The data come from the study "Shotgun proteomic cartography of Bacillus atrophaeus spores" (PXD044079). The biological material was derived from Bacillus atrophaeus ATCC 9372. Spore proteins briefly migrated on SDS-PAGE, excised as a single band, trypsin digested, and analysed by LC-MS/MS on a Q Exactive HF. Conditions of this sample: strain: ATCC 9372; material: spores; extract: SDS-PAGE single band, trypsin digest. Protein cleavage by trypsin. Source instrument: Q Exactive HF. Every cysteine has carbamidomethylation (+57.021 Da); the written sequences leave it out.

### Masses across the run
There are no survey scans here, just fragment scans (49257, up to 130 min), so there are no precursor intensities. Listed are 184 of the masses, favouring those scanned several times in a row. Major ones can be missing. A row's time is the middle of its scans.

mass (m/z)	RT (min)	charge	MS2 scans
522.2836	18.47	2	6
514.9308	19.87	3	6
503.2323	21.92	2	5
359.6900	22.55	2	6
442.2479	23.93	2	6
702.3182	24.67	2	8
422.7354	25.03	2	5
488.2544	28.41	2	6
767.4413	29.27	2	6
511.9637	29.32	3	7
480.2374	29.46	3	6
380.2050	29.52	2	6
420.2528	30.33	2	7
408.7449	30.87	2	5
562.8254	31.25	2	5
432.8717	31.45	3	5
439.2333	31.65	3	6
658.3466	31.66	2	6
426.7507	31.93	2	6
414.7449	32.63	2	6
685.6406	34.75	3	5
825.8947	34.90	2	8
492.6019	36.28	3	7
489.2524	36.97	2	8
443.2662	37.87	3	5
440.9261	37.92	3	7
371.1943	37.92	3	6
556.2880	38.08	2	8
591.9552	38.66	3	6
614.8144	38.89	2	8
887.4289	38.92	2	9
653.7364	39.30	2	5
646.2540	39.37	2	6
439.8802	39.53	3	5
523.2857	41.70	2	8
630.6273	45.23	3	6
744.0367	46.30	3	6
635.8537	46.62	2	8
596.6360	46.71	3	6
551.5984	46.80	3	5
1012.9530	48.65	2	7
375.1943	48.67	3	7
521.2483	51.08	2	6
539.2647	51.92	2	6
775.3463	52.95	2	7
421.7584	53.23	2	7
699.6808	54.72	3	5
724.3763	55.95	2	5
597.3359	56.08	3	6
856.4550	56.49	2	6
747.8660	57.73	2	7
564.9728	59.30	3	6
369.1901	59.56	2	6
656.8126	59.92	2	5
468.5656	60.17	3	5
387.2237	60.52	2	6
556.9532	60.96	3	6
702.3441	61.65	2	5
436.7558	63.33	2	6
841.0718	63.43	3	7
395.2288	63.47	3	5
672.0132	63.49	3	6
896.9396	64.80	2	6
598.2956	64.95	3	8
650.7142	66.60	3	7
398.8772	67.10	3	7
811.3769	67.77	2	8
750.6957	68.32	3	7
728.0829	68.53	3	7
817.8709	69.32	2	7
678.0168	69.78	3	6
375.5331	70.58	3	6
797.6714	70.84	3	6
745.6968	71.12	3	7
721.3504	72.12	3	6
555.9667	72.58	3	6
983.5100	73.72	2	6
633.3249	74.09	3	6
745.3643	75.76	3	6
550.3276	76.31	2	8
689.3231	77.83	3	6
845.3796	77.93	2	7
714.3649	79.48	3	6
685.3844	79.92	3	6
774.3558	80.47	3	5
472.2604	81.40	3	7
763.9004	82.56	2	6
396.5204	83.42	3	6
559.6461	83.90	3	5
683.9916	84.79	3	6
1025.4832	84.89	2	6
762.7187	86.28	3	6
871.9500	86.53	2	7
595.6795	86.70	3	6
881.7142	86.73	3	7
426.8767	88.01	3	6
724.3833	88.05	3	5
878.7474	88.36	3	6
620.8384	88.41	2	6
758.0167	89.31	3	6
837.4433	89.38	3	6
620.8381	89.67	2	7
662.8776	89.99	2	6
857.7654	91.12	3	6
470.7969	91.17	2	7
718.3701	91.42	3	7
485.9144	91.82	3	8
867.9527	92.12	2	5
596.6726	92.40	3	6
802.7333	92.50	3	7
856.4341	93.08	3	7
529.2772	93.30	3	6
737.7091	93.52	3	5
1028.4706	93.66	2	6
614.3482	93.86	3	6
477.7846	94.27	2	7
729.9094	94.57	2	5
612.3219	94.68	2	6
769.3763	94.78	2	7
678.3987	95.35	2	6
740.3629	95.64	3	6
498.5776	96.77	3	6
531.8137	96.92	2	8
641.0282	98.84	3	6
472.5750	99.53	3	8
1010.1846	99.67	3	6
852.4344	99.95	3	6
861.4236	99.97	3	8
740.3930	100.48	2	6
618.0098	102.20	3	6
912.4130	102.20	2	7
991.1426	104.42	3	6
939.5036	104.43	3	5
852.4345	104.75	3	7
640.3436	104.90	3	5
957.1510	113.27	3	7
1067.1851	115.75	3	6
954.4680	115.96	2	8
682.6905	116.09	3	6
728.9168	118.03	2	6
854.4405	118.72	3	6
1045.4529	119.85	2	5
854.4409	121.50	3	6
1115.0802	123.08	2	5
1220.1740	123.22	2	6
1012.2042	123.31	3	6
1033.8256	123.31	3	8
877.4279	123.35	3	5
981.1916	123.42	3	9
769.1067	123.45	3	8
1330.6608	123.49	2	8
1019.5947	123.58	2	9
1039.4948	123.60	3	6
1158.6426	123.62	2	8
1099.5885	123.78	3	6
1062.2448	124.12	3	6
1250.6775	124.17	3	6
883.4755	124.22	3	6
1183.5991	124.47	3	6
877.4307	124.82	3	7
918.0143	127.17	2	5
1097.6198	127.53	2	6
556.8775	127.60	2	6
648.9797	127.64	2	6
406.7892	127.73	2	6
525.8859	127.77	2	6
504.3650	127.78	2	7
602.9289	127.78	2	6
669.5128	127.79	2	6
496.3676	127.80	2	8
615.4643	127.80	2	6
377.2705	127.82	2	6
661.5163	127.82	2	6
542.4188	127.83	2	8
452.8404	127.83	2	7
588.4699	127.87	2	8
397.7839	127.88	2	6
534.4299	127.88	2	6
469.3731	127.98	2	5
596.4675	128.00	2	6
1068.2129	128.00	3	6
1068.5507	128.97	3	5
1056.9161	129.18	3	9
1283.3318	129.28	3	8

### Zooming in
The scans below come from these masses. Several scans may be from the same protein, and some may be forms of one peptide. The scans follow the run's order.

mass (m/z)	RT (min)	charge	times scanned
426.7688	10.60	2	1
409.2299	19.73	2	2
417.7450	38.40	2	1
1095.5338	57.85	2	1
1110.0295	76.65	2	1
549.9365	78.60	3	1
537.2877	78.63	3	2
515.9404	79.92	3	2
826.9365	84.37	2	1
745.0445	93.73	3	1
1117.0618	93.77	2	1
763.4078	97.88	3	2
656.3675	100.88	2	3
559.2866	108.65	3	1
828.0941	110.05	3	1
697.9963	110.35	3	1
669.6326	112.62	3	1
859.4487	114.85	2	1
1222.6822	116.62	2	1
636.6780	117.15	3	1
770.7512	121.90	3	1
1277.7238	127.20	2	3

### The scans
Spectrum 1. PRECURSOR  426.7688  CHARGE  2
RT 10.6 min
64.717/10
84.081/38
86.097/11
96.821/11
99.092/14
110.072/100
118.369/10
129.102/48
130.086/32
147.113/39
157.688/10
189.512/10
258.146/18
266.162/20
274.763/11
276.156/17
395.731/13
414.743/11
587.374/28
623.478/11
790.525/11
Peak assignments:
- y1+, 147.113
- y2+, 276.156
- y5+, 587.374
- b2+, 266.162
- y1-H2O+, 129.102
- y1-NH3+, 130.086
- y2-H2O+, 258.146
- immonium K-NH3, 84.081
- immonium L/I, 86.097
- immonium H, 110.072
Suggested sequence: HKVVIEK
Chance of being right: 0.98
Protein: Methionine--tRNA ligase (metG, A0ABM5M3D2)

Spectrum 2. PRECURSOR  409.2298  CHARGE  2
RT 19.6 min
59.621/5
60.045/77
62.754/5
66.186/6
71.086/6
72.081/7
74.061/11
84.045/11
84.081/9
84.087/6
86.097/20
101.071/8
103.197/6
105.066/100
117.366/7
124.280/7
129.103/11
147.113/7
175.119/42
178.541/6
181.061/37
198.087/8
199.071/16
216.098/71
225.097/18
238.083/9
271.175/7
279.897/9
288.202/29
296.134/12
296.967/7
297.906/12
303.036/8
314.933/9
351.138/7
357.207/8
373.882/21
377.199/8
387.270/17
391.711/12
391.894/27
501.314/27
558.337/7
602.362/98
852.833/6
Peak assignments:
- y1+, 175.119
- y2+, 288.202
- y3+, 387.270
- y4+, 501.314
- y5+, 602.362
- b2+, 216.098
- y2-NH3+, 271.175
- b2-H2O+, 198.087
- b2-NH3+, 199.071
- a1+, 60.045
- immonium V, 72.081
- immonium T, 74.061
- immonium Q-NH3, 84.045
- immonium L/I, 86.097
- immonium Q, 101.071
Suggested sequence: SQTNVIR
Chance of being right: 0.99
Protein: Adenylosuccinate synthetase (purA, A0ABM5M3I2)

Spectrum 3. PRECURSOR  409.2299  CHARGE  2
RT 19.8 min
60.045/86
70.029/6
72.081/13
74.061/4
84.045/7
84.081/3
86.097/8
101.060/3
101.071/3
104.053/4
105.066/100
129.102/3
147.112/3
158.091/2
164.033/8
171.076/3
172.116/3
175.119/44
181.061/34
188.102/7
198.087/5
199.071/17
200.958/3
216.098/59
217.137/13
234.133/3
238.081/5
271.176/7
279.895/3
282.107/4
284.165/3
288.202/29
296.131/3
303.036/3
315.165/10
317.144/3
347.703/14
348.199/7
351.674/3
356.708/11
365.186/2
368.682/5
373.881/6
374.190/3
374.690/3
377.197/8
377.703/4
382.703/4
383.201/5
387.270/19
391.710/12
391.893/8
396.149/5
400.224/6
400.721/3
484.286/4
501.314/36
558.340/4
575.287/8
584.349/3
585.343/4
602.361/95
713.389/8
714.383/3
The same precursor as scan 2 and at about the same time. Recurring here: that scan's b2+, y1+, y2+, y3+, y4+ and y5+.
Peak assignments:
- y1+, 175.119
- y2+, 288.202
- y3+, 387.270
- y4+, 501.314
- y5+, 602.361
- b2+, 216.098
- b3+, 317.144
- y1-NH3+, 158.091
- y2-NH3+, 271.176
- y4-NH3+, 484.286
- y5-H2O+, 584.349
- y6-NH3+, 713.389
- y6-H2O++, 356.708
- b2-H2O+, 198.087
- b2-NH3+, 199.071
- a1+, 60.045
- a2+, 188.102
- prec-H2O++, 400.224
- internal TNV, 315.165
- immonium V, 72.081
- immonium T, 74.061
- immonium Q-NH3, 84.045
- immonium L/I, 86.097
- immonium Q, 101.071
Suggested sequence: SQTNVIR
Chance of being right: 0.99
Protein: Adenylosuccinate synthetase (purA, A0ABM5M3I2)

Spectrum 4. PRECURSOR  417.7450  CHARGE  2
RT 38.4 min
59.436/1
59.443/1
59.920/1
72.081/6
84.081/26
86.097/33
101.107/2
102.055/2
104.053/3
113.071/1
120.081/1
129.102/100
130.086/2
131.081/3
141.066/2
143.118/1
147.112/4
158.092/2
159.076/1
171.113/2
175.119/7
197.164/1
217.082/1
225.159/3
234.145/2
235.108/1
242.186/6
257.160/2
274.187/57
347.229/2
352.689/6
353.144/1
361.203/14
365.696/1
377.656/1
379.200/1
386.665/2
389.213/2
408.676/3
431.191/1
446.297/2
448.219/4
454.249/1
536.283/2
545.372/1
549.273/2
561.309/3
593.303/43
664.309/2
Peak assignments:
- y1+, 175.119
- y2+, 274.187
- y3+, 389.213
- y4+, 536.283
- y5+, 593.303
- y6++, 361.203
- b2+, 242.186
- y1-NH3+, 158.092
- y2-NH3+, 257.160
- y6-NH3++, 352.689
- b2-NH3+, 225.159
- internal KGFD, 448.219
- immonium V, 72.081
- immonium K-NH3, 84.081
- immonium L/I, 86.097
- immonium K, 101.107
- immonium F, 120.081
Suggested sequence: LKGFDVR
Chance of being right: 0.99
Protein: Methionine--tRNA ligase (metG, A0ABM5M3D2)

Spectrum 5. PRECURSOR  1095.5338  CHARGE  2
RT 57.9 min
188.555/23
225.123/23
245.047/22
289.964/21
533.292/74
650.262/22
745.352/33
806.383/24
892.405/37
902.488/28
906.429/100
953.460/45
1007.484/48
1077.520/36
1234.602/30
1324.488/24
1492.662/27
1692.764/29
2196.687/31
Peak assignments:
- y7+, 906.429
- y8+, 1007.484
- y10+, 1234.602
- y14+, 1692.764
- b2-NH3+, 225.123
Suggested sequence: IQQKAEEENITPQEYVDR
Chance of being right: 0.90
Protein: Methionine--tRNA ligase (metG, A0ABM5M3D2)

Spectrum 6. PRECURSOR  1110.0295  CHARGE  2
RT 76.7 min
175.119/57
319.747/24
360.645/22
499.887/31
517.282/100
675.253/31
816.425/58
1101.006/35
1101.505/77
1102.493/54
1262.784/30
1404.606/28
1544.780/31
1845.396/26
Peak assignments:
- y1+, 175.119
- y4+, 517.282
- y7+, 816.425
- y14+, 1544.780
- b5+, 675.253
- prec-NH3++, 1101.505
Suggested sequence: HYVCDTSVVLNDALDEGRR
Chance of being right: 0.60
Protein: Adenylosuccinate synthetase (purA, A0ABM5M3I2), if the peptide is right

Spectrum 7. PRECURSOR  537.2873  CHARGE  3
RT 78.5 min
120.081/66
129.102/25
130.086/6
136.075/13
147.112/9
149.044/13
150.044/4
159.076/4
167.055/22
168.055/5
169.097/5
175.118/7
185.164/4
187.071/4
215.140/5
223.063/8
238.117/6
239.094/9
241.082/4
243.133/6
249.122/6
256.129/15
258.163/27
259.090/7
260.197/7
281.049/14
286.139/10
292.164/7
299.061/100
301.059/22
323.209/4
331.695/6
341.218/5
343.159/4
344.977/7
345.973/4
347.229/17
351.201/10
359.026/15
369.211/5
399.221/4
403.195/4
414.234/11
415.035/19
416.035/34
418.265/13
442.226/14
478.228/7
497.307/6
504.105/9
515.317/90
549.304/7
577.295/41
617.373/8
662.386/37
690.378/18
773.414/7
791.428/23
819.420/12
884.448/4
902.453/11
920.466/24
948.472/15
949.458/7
Peak assignments:
- y1+, 147.112
- y2+, 260.197
- y3+, 347.229
- y4+, 418.265
- y5+, 515.317
- y5++, 258.163
- y6+, 662.386
- y6++, 331.695
- y7+, 791.428
- y8+, 920.466
- b2+, 292.164
- b4+, 478.228
- b5+, 577.295
- b6+, 690.378
- b7+, 819.420
- b8+, 948.472
- y1-H2O+, 129.102
- y1-NH3+, 130.086
- y5-H2O+, 497.307
- y7-H2O+, 773.414
- y8-H2O+, 902.453
- a5+, 549.304
- internal AS, 159.076
- internal PA, 169.097
- internal GE, 187.071
- internal IE-CO, 215.140
- internal PAS-H2O, 238.117
- internal EE-H2O, 241.082
- internal IE, 243.133
- internal PAS, 256.129
- internal EE, 259.090
- internal GEV, 286.139
- internal PASL, 369.211
- internal GEVI, 399.221
- internal FPAS, 403.195
- internal KGEV, 414.234
- immonium F, 120.081
- immonium Y, 136.075
Suggested sequence: YKGEVIEEFPASLK
Chance of being right: 0.99
Protein: Adenylosuccinate synthetase (purA, A0ABM5M3I2)

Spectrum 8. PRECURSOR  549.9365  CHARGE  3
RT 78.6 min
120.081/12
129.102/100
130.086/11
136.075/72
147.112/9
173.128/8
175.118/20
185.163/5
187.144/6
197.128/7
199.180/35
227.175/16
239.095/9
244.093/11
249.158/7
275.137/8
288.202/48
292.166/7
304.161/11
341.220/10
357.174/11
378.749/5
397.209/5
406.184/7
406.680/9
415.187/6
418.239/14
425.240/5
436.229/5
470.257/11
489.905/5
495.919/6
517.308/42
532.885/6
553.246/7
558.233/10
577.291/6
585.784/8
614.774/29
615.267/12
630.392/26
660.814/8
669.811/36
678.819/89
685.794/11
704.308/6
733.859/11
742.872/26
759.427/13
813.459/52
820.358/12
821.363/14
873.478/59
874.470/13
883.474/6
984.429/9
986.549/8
Peak assignments:
- y1+, 147.112
- y7++, 415.187
- y10++, 585.784
- y12++, 678.819
- y13++, 742.872
- b2+, 292.166
- b5+, 577.291
- y1-H2O+, 129.102
- y1-NH3+, 130.086
- y5-H2O++, 249.158
- y7-H2O++, 406.184
- y7-NH3++, 406.680
- y12-H2O++, 669.811
- y13-H2O++, 733.859
- b2-NH3+, 275.137
- b9-H2O++, 558.233
- b12-H2O++, 685.794
- immonium F, 120.081
- immonium Y, 136.075
Suggested sequence: YKGEVIEEFPASLK, carrying a calcium ion in place of two protons (+37.947 Da) at an undetermined site
Chance of being right: 0.35
Protein: Adenylosuccinate synthetase (purA, A0ABM5M3I2), if the peptide is right

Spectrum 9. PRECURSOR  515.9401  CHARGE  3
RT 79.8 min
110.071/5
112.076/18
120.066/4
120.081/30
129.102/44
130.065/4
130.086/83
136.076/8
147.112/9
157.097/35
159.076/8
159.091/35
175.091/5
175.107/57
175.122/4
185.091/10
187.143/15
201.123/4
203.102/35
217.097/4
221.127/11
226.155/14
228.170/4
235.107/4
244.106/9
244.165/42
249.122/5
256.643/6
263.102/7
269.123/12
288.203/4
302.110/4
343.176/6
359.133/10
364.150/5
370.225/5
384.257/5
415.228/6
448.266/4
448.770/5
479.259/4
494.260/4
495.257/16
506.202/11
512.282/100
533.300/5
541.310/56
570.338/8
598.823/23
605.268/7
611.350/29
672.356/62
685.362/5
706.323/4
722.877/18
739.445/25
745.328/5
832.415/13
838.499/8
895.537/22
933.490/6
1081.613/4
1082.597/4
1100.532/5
Peak assignments:
- y1+, 147.112
- y2+, 244.165
- y4+, 415.228
- y5+, 512.282
- y5++, 256.643
- y6+, 611.350
- y7+, 739.445
- y7++, 370.225
- y9+, 895.537
- y9++, 448.266
- y10+, 1081.613
- y10++, 541.310
- y11++, 598.823
- y12++, 672.356
- y13++, 722.877
- b2+, 203.102
- y1-H2O+, 129.102
- y1-NH3+, 130.086
- y2-H2O+, 226.155
- y5-NH3+, 495.257
- b2-H2O+, 185.091
- a2+, 175.107
- internal GV, 157.097
- internal TF-CO, 221.127
- internal VK, 228.170
- internal FD-CO, 235.107
- internal WG, 244.106
- internal TF, 249.122
- internal FD, 263.102
- internal PGN, 269.123
- internal DW, 302.110
- internal WGV, 343.176
- internal DWG, 359.133
- internal TFD, 364.150
- internal GVKV, 384.257
- internal FDWG, 506.202
- immonium F, 120.081
- immonium W, 159.091
Suggested sequence: TTFDWGVKVPGNPK
Chance of being right: 0.99
Protein: Methionine--tRNA ligase (metG, A0ABM5M3D2)

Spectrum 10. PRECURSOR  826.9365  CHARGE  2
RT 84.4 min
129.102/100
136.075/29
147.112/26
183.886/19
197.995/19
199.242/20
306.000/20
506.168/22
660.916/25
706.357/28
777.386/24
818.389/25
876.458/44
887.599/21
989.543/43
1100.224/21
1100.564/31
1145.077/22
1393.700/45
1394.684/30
Peak assignments:
- y1+, 147.112
- y6+, 706.357
- y8+, 876.458
- y9+, 989.543
- y12+, 1393.700
- b6+, 777.386
- y1-H2O+, 129.102
- y10-NH3+, 1100.564
Suggested sequence: KMFEQLGITDETLK
Chance of being right: 0.90
Protein: Methionine--tRNA ligase (metG, A0ABM5M3D2)

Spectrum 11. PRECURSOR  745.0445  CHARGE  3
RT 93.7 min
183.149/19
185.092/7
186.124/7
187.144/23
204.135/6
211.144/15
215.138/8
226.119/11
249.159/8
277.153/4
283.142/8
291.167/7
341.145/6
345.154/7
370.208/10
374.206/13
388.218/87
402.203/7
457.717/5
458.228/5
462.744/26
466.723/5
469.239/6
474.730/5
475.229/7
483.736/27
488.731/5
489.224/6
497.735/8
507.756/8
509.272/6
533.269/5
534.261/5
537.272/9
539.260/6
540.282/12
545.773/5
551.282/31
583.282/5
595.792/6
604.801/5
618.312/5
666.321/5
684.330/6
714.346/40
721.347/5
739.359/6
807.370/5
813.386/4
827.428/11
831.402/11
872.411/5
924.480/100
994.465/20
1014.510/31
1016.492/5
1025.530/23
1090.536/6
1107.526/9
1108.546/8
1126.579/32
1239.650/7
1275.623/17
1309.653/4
Peak assignments:
- y2+, 204.135
- y3+, 291.167
- y4+, 388.218
- y5+, 551.282
- y6+, 714.346
- y7+, 827.428
- y8+, 924.480
- y8++, 462.744
- y9+, 1025.530
- y10+, 1126.579
- y11+, 1239.650
- b2+, 226.119
- b3+, 341.145
- b4+, 469.239
- b5+, 583.282
- b6+, 684.330
- b7+, 831.402
- b8+, 994.465
- b8++, 497.735
- b10++, 604.801
- b11+, 1309.653
- y2-H2O+, 186.124
- y4-H2O+, 370.208
- y5-H2O+, 533.269
- y5-NH3+, 534.261
- b5-H2O++, 283.142
- b6-H2O+, 666.321
- b7-H2O+, 813.386
- b8-H2O++, 488.731
- b8-NH3++, 489.224
- b10-H2O++, 595.792
- prec-NH3+++, 739.359
- internal PI-CO, 183.149
- internal PS, 185.092
- internal IT-CO, 187.144
- internal PI, 211.144
- internal IT, 215.138
- internal YI-CO, 249.159
- internal YI, 277.153
- internal PIY, 374.206
- internal PIYY, 537.272
Suggested sequence: PQDKNTFYITTPIYYPSGK
Chance of being right: 0.99
Protein: Methionine--tRNA ligase (metG, A0ABM5M3D2)

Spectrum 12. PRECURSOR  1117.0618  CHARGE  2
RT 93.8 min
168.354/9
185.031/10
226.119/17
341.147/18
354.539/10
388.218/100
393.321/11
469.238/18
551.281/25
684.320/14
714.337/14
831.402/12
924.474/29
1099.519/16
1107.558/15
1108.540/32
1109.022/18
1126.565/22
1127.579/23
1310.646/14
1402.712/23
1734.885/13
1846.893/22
The same neutral mass as scan 11, in a different charge state and at about the same time. Shared peaks include scan 11's b4+, b6+, b7+, y4+, y5+, y6+, y8+ and y10+.
Peak assignments:
- y4+, 388.218
- y5+, 551.281
- y6+, 714.337
- y8+, 924.474
- y10+, 1126.565
- y12+, 1402.712
- b2+, 226.119
- b3+, 341.147
- b4+, 469.238
- b6+, 684.320
- b7+, 831.402
- b9+, 1107.558
- prec-NH3++, 1108.540
- y10+ M+1, 1127.579
Suggested sequence: PQDKNTFYITTPIYYPSGK
Chance of being right: 0.99
Protein: Methionine--tRNA ligase (metG, A0ABM5M3D2)

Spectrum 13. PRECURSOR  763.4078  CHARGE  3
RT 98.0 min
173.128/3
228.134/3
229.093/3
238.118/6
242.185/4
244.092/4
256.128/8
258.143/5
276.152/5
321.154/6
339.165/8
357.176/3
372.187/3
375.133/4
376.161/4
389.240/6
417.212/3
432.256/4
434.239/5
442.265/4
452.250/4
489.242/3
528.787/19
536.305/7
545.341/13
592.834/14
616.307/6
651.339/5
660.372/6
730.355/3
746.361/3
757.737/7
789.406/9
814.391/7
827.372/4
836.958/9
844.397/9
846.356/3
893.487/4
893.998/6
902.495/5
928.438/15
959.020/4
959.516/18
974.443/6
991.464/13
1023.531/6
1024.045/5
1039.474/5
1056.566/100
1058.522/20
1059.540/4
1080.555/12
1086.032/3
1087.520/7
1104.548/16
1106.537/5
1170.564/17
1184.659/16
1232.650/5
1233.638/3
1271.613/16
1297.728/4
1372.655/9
Peak assignments:
- y4+, 432.256
- y5+, 545.341
- y6+, 660.372
- y7+, 789.406
- y8+, 902.495
- y9+, 959.516
- y10+, 1056.566
- y10++, 528.787
- y11+, 1184.659
- y11++, 592.834
- y12+, 1297.728
- y15++, 836.958
- y16++, 893.487
- y17++, 959.020
- y18++, 1023.531
- y19++, 1080.555
- b3+, 372.187
- b5+, 616.307
- b6+, 730.355
- b7+, 844.397
- b8+, 991.464
- b9+, 1104.548
- b10+, 1232.650
- b7-NH3+, 827.372
- b8-NH3+, 974.443
- b9-NH3+, 1087.520
- prec-NH3+++, 757.737
- internal IN, 228.134
- internal NN, 229.093
- internal IK, 242.185
- internal NE, 244.092
- internal AVS, 258.143
- internal NEM, 375.133
- internal NNF, 376.161
- internal INNF, 489.242
Suggested sequence: KNEMINNFIKPGLEDLAVSR
Chance of being right: 0.99
Protein: Methionine--tRNA ligase (metG, A0ABM5M3D2)
Looks chimeric with: GPTTLENYDFLEK, charge 2, m/z 763.87; its peaks: b3+ 256.128, b4+ 357.176, y3+ 389.240, y4+ 536.305, y6+ 814.391, y7+ 928.438, y9+ 1170.564, y10+ 1271.613, y11+ 1372.655

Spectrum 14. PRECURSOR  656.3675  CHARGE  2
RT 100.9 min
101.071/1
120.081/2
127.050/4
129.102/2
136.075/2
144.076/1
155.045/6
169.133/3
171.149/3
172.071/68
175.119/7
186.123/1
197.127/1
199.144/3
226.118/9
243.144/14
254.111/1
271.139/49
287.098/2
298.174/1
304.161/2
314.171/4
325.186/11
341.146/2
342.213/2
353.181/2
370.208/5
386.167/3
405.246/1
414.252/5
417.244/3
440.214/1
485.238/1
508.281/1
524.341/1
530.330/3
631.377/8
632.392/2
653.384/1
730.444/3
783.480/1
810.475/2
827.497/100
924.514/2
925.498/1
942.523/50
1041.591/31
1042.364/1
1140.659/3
Peak assignments:
- y1+, 175.119
- y2+, 304.161
- y3+, 417.244
- y4+, 530.330
- y5+, 631.377
- y6+, 730.444
- y7+, 827.497
- y7++, 414.252
- y8+, 942.523
- y9+, 1041.591
- y10+, 1140.659
- b2+, 172.071
- b3+, 271.139
- b4+, 370.208
- b5+, 485.238
- y7-NH3+, 810.475
- y7-H2O++, 405.246
- y8-H2O+, 924.514
- y8-NH3+, 925.498
- b2-NH3+, 155.045
- b3-NH3+, 254.111
- b4-NH3+, 353.181
- a2+, 144.076
- a3+, 243.144
- a4+, 342.213
- internal PV-CO, 169.133
- internal VV-CO, 171.149
- internal PV, 197.127
- internal VV, 199.144
- internal PVT, 298.174
- internal VVD, 314.171
- internal PVTLI, 524.341
- internal PVTLIE, 653.384
Suggested sequence: GNVVDPVTLIER
Chance of being right: 0.99
Protein: Methionine--tRNA ligase (metG, A0ABM5M3D2)

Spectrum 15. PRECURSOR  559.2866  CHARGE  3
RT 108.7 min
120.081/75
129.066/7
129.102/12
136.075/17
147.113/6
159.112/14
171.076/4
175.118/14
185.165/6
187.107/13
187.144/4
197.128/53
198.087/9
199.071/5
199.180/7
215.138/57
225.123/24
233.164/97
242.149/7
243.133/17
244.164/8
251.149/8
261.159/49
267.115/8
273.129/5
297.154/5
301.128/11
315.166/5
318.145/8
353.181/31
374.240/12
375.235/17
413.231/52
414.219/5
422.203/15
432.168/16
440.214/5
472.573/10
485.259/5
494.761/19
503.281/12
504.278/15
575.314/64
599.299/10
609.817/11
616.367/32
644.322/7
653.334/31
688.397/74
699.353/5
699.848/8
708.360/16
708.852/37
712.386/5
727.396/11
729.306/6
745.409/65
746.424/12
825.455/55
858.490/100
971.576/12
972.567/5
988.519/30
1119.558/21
Peak assignments:
- y1+, 175.118
- y3+, 375.235
- y4+, 504.278
- y5+, 575.314
- y6+, 688.397
- y7+, 825.455
- y7++, 413.231
- y8+, 988.519
- y8++, 494.761
- y9+, 1119.558
- y10++, 609.817
- y11++, 653.334
- b2+, 243.133
- y11-H2O++, 644.322
- y12-H2O++, 708.360
- y12-NH3++, 708.852
- b2-H2O+, 225.123
- b3-H2O+, 353.181
- b4-H2O+, 440.214
- a2+, 215.138
- internal SV-CO, 159.112
- internal SV, 187.107
- internal LQ, 242.149
- internal HL, 251.149
- internal QSV-H2O, 297.154
- internal YH, 301.128
- internal QSV, 315.166
- internal SVM, 318.145
- internal MYH, 432.168
- immonium Y, 136.075
Suggested sequence: ELQSVMYHLAESLR
Chance of being right: 0.99
Protein: Methionine--tRNA ligase (metG, A0ABM5M3D2)

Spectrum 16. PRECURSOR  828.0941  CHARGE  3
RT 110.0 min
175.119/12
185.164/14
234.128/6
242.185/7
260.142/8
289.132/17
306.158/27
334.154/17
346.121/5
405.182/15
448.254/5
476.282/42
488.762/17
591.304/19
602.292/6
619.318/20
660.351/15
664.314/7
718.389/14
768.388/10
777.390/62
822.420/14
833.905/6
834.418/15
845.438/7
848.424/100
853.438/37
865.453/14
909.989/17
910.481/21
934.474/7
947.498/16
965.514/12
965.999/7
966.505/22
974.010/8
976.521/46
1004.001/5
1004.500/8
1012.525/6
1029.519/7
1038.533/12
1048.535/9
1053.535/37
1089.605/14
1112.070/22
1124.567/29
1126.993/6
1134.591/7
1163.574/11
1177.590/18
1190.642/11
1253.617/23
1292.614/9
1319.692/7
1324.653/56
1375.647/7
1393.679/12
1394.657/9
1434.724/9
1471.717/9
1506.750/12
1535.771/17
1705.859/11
Compared with scan 10, the neutral mass is about 829.40 Da heavier. Recurring here: scan 10's b6+. Moved by the same mass: that scan's y1+ to 976.521 (y8+ here), y6+ to 1535.771 (y13+ here).
Peak assignments:
- y1+, 175.119
- y4+, 476.282
- y5+, 591.304
- y7+, 848.424
- y8+, 976.521
- y8++, 488.762
- y9+, 1089.605
- y10+, 1190.642
- y11+, 1319.692
- y11++, 660.351
- y12+, 1434.724
- y13+, 1535.771
- y13++, 768.388
- y16++, 909.989
- y17++, 974.010
- y18++, 1038.533
- y19++, 1112.070
- y20++, 1177.590
- b2+, 260.142
- b5+, 664.314
- b6+, 777.390
- b7+, 834.418
- b8+, 947.498
- b9+, 1048.535
- b10+, 1163.574
- b11+, 1292.614
- b12+, 1393.679
- b13+, 1506.750
- b15+, 1705.859
- b15++, 853.438
- b17++, 1004.001
- y18-H2O++, 1029.519
- b12-H2O+, 1375.647
- prec-NH3+++, 822.420
- internal LK, 242.185
- internal TDE, 346.121
- b17++ M+1, 1004.500
Suggested sequence: KMFEQLGITDETLKAWDSITR
Chance of being right: 0.99
Protein: Methionine--tRNA ligase (metG, A0ABM5M3D2)

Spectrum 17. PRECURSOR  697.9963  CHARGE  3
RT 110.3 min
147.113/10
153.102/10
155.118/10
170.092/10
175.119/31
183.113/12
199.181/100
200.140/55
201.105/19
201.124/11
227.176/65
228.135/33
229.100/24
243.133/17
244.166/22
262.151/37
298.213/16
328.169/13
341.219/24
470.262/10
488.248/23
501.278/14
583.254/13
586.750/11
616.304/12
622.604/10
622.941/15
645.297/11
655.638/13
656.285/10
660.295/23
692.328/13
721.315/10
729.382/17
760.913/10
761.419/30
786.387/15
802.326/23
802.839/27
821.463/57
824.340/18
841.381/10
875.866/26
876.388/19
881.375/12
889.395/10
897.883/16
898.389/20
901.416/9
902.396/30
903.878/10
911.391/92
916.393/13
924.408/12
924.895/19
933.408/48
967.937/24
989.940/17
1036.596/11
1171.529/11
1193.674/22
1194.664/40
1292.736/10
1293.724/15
Peak assignments:
- y1+, 175.119
- y2+, 262.151
- y4+, 488.248
- y5+, 616.304
- y6+, 729.382
- y13++, 824.340
- y14++, 897.883
- y15++, 933.408
- y15+++, 622.604
- y16++, 989.940
- b2+, 227.176
- b3+, 298.213
- y15-H2O++, 924.408
- y15-NH3++, 924.895
- a2+, 199.181
- prec-NH3+++, 692.328
- y15+++ M+1, 622.941
- y14++ M+1, 898.389
Suggested sequence: LLAFYEENPTFIQPESR with a calcium ion in place of two protons (+37.947 Da) (unlocalised)
Chance of being right: 0.90
Protein: Methionine--tRNA ligase (metG, A0ABM5M3D2)

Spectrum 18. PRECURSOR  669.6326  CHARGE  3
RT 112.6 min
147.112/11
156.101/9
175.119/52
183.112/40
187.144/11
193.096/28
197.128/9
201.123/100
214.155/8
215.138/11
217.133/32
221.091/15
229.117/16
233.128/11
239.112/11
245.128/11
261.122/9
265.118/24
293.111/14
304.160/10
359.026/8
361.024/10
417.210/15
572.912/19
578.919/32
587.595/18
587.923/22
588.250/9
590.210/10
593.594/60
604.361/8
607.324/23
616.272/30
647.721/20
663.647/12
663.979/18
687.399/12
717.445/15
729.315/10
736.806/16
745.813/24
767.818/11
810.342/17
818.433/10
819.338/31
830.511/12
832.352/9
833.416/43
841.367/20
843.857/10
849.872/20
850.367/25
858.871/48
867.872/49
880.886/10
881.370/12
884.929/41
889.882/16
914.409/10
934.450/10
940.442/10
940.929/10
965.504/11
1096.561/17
Peak assignments:
- y1+, 175.119
- y2+, 304.160
- y5+, 607.324
- y7+, 833.416
- y7++, 417.210
- y8+, 934.450
- y14++, 767.818
- y15++, 841.367
- y16++, 889.882
- y16+++, 593.594
- b2+, 229.117
- y15-H2O++, 832.352
- y16-H2O++, 880.886
- y16-NH3++, 881.370
- a2+, 201.123
Suggested sequence: EVPFGSDGVFTPEGFVER and a calcium ion in place of two protons (+37.947 Da), position not fixed by the fragments
Chance of being right: 0.40
Protein: Methionine--tRNA ligase (metG, A0ABM5M3D2), if the peptide is right

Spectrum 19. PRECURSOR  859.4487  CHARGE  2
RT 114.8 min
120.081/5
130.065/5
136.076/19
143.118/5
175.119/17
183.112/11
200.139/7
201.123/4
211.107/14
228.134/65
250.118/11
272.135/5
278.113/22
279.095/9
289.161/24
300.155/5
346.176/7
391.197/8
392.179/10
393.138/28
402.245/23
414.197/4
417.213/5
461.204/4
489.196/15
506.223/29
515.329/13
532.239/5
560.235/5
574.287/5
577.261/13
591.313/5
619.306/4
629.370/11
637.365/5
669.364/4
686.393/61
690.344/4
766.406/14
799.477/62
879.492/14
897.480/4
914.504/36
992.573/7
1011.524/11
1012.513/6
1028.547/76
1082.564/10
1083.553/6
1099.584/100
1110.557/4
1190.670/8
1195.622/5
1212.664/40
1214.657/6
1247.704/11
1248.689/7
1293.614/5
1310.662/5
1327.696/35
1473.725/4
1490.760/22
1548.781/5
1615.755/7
Peak assignments:
- y1+, 175.119
- y2+, 289.161
- y3+, 402.245
- y4+, 515.329
- y5+, 629.370
- y6+, 686.393
- y7+, 799.477
- y8+, 914.504
- y9+, 1028.547
- y10+, 1099.584
- y11+, 1212.664
- y12+, 1327.696
- y13+, 1490.760
- b2+, 228.134
- b3+, 391.197
- b4+, 506.223
- b5+, 619.306
- b6+, 690.344
- y2-NH3+, 272.135
- y6-NH3+, 669.364
- y8-NH3+, 897.480
- y9-NH3+, 1011.524
- y10-NH3+, 1082.564
- y12-NH3+, 1310.662
- y13-NH3+, 1473.725
- b2-NH3+, 211.107
- b4-NH3+, 489.196
- a2+, 200.139
- a5+, 591.313
- internal NY-CO, 250.118
- internal NY, 278.113
- internal YD, 279.095
- internal DLA, 300.155
- internal YDL, 392.179
- internal NYD, 393.138
- internal DLAN, 414.197
- immonium Y, 136.076
Suggested sequence: INYDLANDLGNLLNR
Chance of being right: 0.99
Protein: Methionine--tRNA ligase (metG, A0ABM5M3D2)

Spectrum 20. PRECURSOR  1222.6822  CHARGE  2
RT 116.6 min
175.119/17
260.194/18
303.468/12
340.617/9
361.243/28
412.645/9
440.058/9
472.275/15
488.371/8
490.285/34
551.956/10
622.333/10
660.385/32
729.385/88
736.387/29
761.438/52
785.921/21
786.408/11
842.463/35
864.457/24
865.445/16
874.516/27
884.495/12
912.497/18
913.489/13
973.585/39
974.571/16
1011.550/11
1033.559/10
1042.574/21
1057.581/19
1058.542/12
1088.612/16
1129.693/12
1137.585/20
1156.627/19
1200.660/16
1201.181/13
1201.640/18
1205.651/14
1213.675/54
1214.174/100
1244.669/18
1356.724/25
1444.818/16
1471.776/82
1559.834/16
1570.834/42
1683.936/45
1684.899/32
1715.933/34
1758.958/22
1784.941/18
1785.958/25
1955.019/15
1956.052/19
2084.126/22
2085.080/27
Peak assignments:
- y2+, 260.194
- y3+, 361.243
- y4+, 490.285
- y6+, 660.385
- y7+, 761.438
- y8+, 874.516
- y9+, 973.585
- y10+, 1088.612
- b7+, 729.385
- b8+, 842.463
- b10+, 1042.574
- b11+, 1156.627
- b12++, 622.333
- b13+, 1356.724
- b14+, 1471.776
- b14++, 736.387
- b15+, 1570.834
- b15++, 785.921
- b16+, 1683.936
- b17+, 1784.941
- b20+, 2084.126
- y4-H2O+, 472.275
- b18-H2O++, 912.497
- b20-H2O++, 1033.559
- prec-H2O++, 1213.675
- prec-NH3++, 1214.174
- b17+ M+1, 1785.958
Suggested sequence: RVSGITDLSLNSIDVLTGIETLK
Chance of being right: 0.99
Protein: Adenylosuccinate synthetase (purA, A0ABM5M3I2)

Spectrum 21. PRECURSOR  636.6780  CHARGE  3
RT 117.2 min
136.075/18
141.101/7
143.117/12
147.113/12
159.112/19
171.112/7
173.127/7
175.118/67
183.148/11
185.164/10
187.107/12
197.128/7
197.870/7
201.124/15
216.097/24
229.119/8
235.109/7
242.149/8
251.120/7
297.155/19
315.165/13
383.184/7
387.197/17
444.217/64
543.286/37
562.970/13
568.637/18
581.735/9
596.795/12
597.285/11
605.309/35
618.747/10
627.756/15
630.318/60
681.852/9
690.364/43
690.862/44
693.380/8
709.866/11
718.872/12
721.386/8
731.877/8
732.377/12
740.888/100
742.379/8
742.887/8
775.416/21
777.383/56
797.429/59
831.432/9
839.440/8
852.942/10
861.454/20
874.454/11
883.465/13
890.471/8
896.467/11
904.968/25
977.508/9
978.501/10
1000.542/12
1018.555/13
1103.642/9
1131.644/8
Peak assignments: no ion series assigned
Suggested sequence: unknown

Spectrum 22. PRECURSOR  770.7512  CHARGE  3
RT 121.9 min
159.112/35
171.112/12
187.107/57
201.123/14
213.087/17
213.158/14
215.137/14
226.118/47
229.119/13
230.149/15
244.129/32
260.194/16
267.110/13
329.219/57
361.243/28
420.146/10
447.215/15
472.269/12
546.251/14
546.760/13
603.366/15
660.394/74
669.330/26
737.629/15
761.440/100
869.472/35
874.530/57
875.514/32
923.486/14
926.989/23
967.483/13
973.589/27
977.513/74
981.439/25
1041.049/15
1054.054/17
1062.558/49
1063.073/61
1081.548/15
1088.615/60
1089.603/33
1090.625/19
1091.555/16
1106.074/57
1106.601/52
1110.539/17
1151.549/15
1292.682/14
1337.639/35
Against scan 20, this peptide measures about 134.12 Da lighter. The peaks in common include scan 20's y2+, y3+, y6+, y7+, y8+, y9+ and y10+. Moved by the same mass: scan 20's b14+ to 1337.639 (b13+ here).
Peak assignments:
- y2+, 260.194
- y3+, 361.243
- y5+, 603.366
- y6+, 660.394
- y7+, 761.440
- y8+, 874.530
- y9+, 973.589
- y10+, 1088.615
- y17++, 926.989
- y18++, 977.513
- y20++, 1062.558
- y21++, 1106.074
- b2+, 187.107
- b3+, 244.129
- b13+, 1337.639
- y4-H2O+, 472.269
- y20-NH3++, 1054.054
- b3-H2O+, 226.118
- b11-H2O+, 1091.555
- a2+, 159.112
- internal GI, 171.112
- internal LS, 201.123
- internal VL, 213.158
- internal IT, 215.137
- internal ID, 229.119
Suggested sequence: VSGITDLSLNSIDVLTGIETLK with a sodium ion in place of a proton (+21.982 Da); the site is not settled
Chance of being right: 0.90
Protein: Adenylosuccinate synthetase (purA, A0ABM5M3I2)

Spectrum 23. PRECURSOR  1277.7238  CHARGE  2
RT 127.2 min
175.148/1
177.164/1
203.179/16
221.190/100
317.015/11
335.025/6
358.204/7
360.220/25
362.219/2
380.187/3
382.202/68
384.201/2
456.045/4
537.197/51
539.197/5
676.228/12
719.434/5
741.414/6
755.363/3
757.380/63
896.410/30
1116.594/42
Peak assignments: no ion series assigned
Suggested sequence: unknown

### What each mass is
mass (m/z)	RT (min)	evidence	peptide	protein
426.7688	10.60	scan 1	HKVVIEK	metG
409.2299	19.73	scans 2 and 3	SQTNVIR	purA
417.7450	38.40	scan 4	LKGFDVR	metG
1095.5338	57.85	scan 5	IQQKAEEENITPQEYVDR	metG
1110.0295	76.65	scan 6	HYVCDTSVVLNDALDEGRR (uncertain)	purA, if the peptide is right
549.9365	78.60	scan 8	YKGEVIEEFPASLK with a calcium ion in place of two protons (+37.947 Da); the site is not settled (only a guess)	purA, if the peptide is right
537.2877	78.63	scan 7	YKGEVIEEFPASLK	purA
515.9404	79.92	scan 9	TTFDWGVKVPGNPK	metG
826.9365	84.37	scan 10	KMFEQLGITDETLK	metG
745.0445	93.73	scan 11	PQDKNTFYITTPIYYPSGK	metG
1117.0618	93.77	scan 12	PQDKNTFYITTPIYYPSGK	metG
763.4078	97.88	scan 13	KNEMINNFIKPGLEDLAVSR	metG
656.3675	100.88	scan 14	GNVVDPVTLIER	metG
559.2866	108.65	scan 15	ELQSVMYHLAESLR	metG
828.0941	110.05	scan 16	KMFEQLGITDETLKAWDSITR	metG
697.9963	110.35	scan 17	LLAFYEENPTFIQPESR with a calcium ion in place of two protons (+37.947 Da); the site is not settled	metG
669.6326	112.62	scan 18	EVPFGSDGVFTPEGFVER and a calcium ion in place of two protons (+37.947 Da), position not fixed by the fragments (only a guess)	metG, if the peptide is right
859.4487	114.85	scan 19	INYDLANDLGNLLNR	metG
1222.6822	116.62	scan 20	RVSGITDLSLNSIDVLTGIETLK	purA
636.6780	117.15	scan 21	no label	-
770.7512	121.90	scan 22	VSGITDLSLNSIDVLTGIETLK with a sodium ion in place of a proton (+21.982 Da); the site is not settled	purA
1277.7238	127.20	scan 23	no label	-

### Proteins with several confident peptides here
- Scans 1, 4, 5, 9, 10, 11, 12, 13, 14, 15, 16, 17 and 19: 12 peptides of Methionine--tRNA ligase (metG, A0ABM5M3D2). These scans cover residues 2-20, 41-47, 59-76, 103-109, 184-234, 317-328, 359-373, 455-468 and 484-504 of its 664 residues. Scan 18 may belong here too.
- Scans 2, 3, 7, 20 and 22: 4 peptides of Adenylosuccinate synthetase (purA, A0ABM5M3I2). These scans cover residues 319-341, 348-361 and 418-424 of its 430 residues. Scans 6 and 8 may belong here too.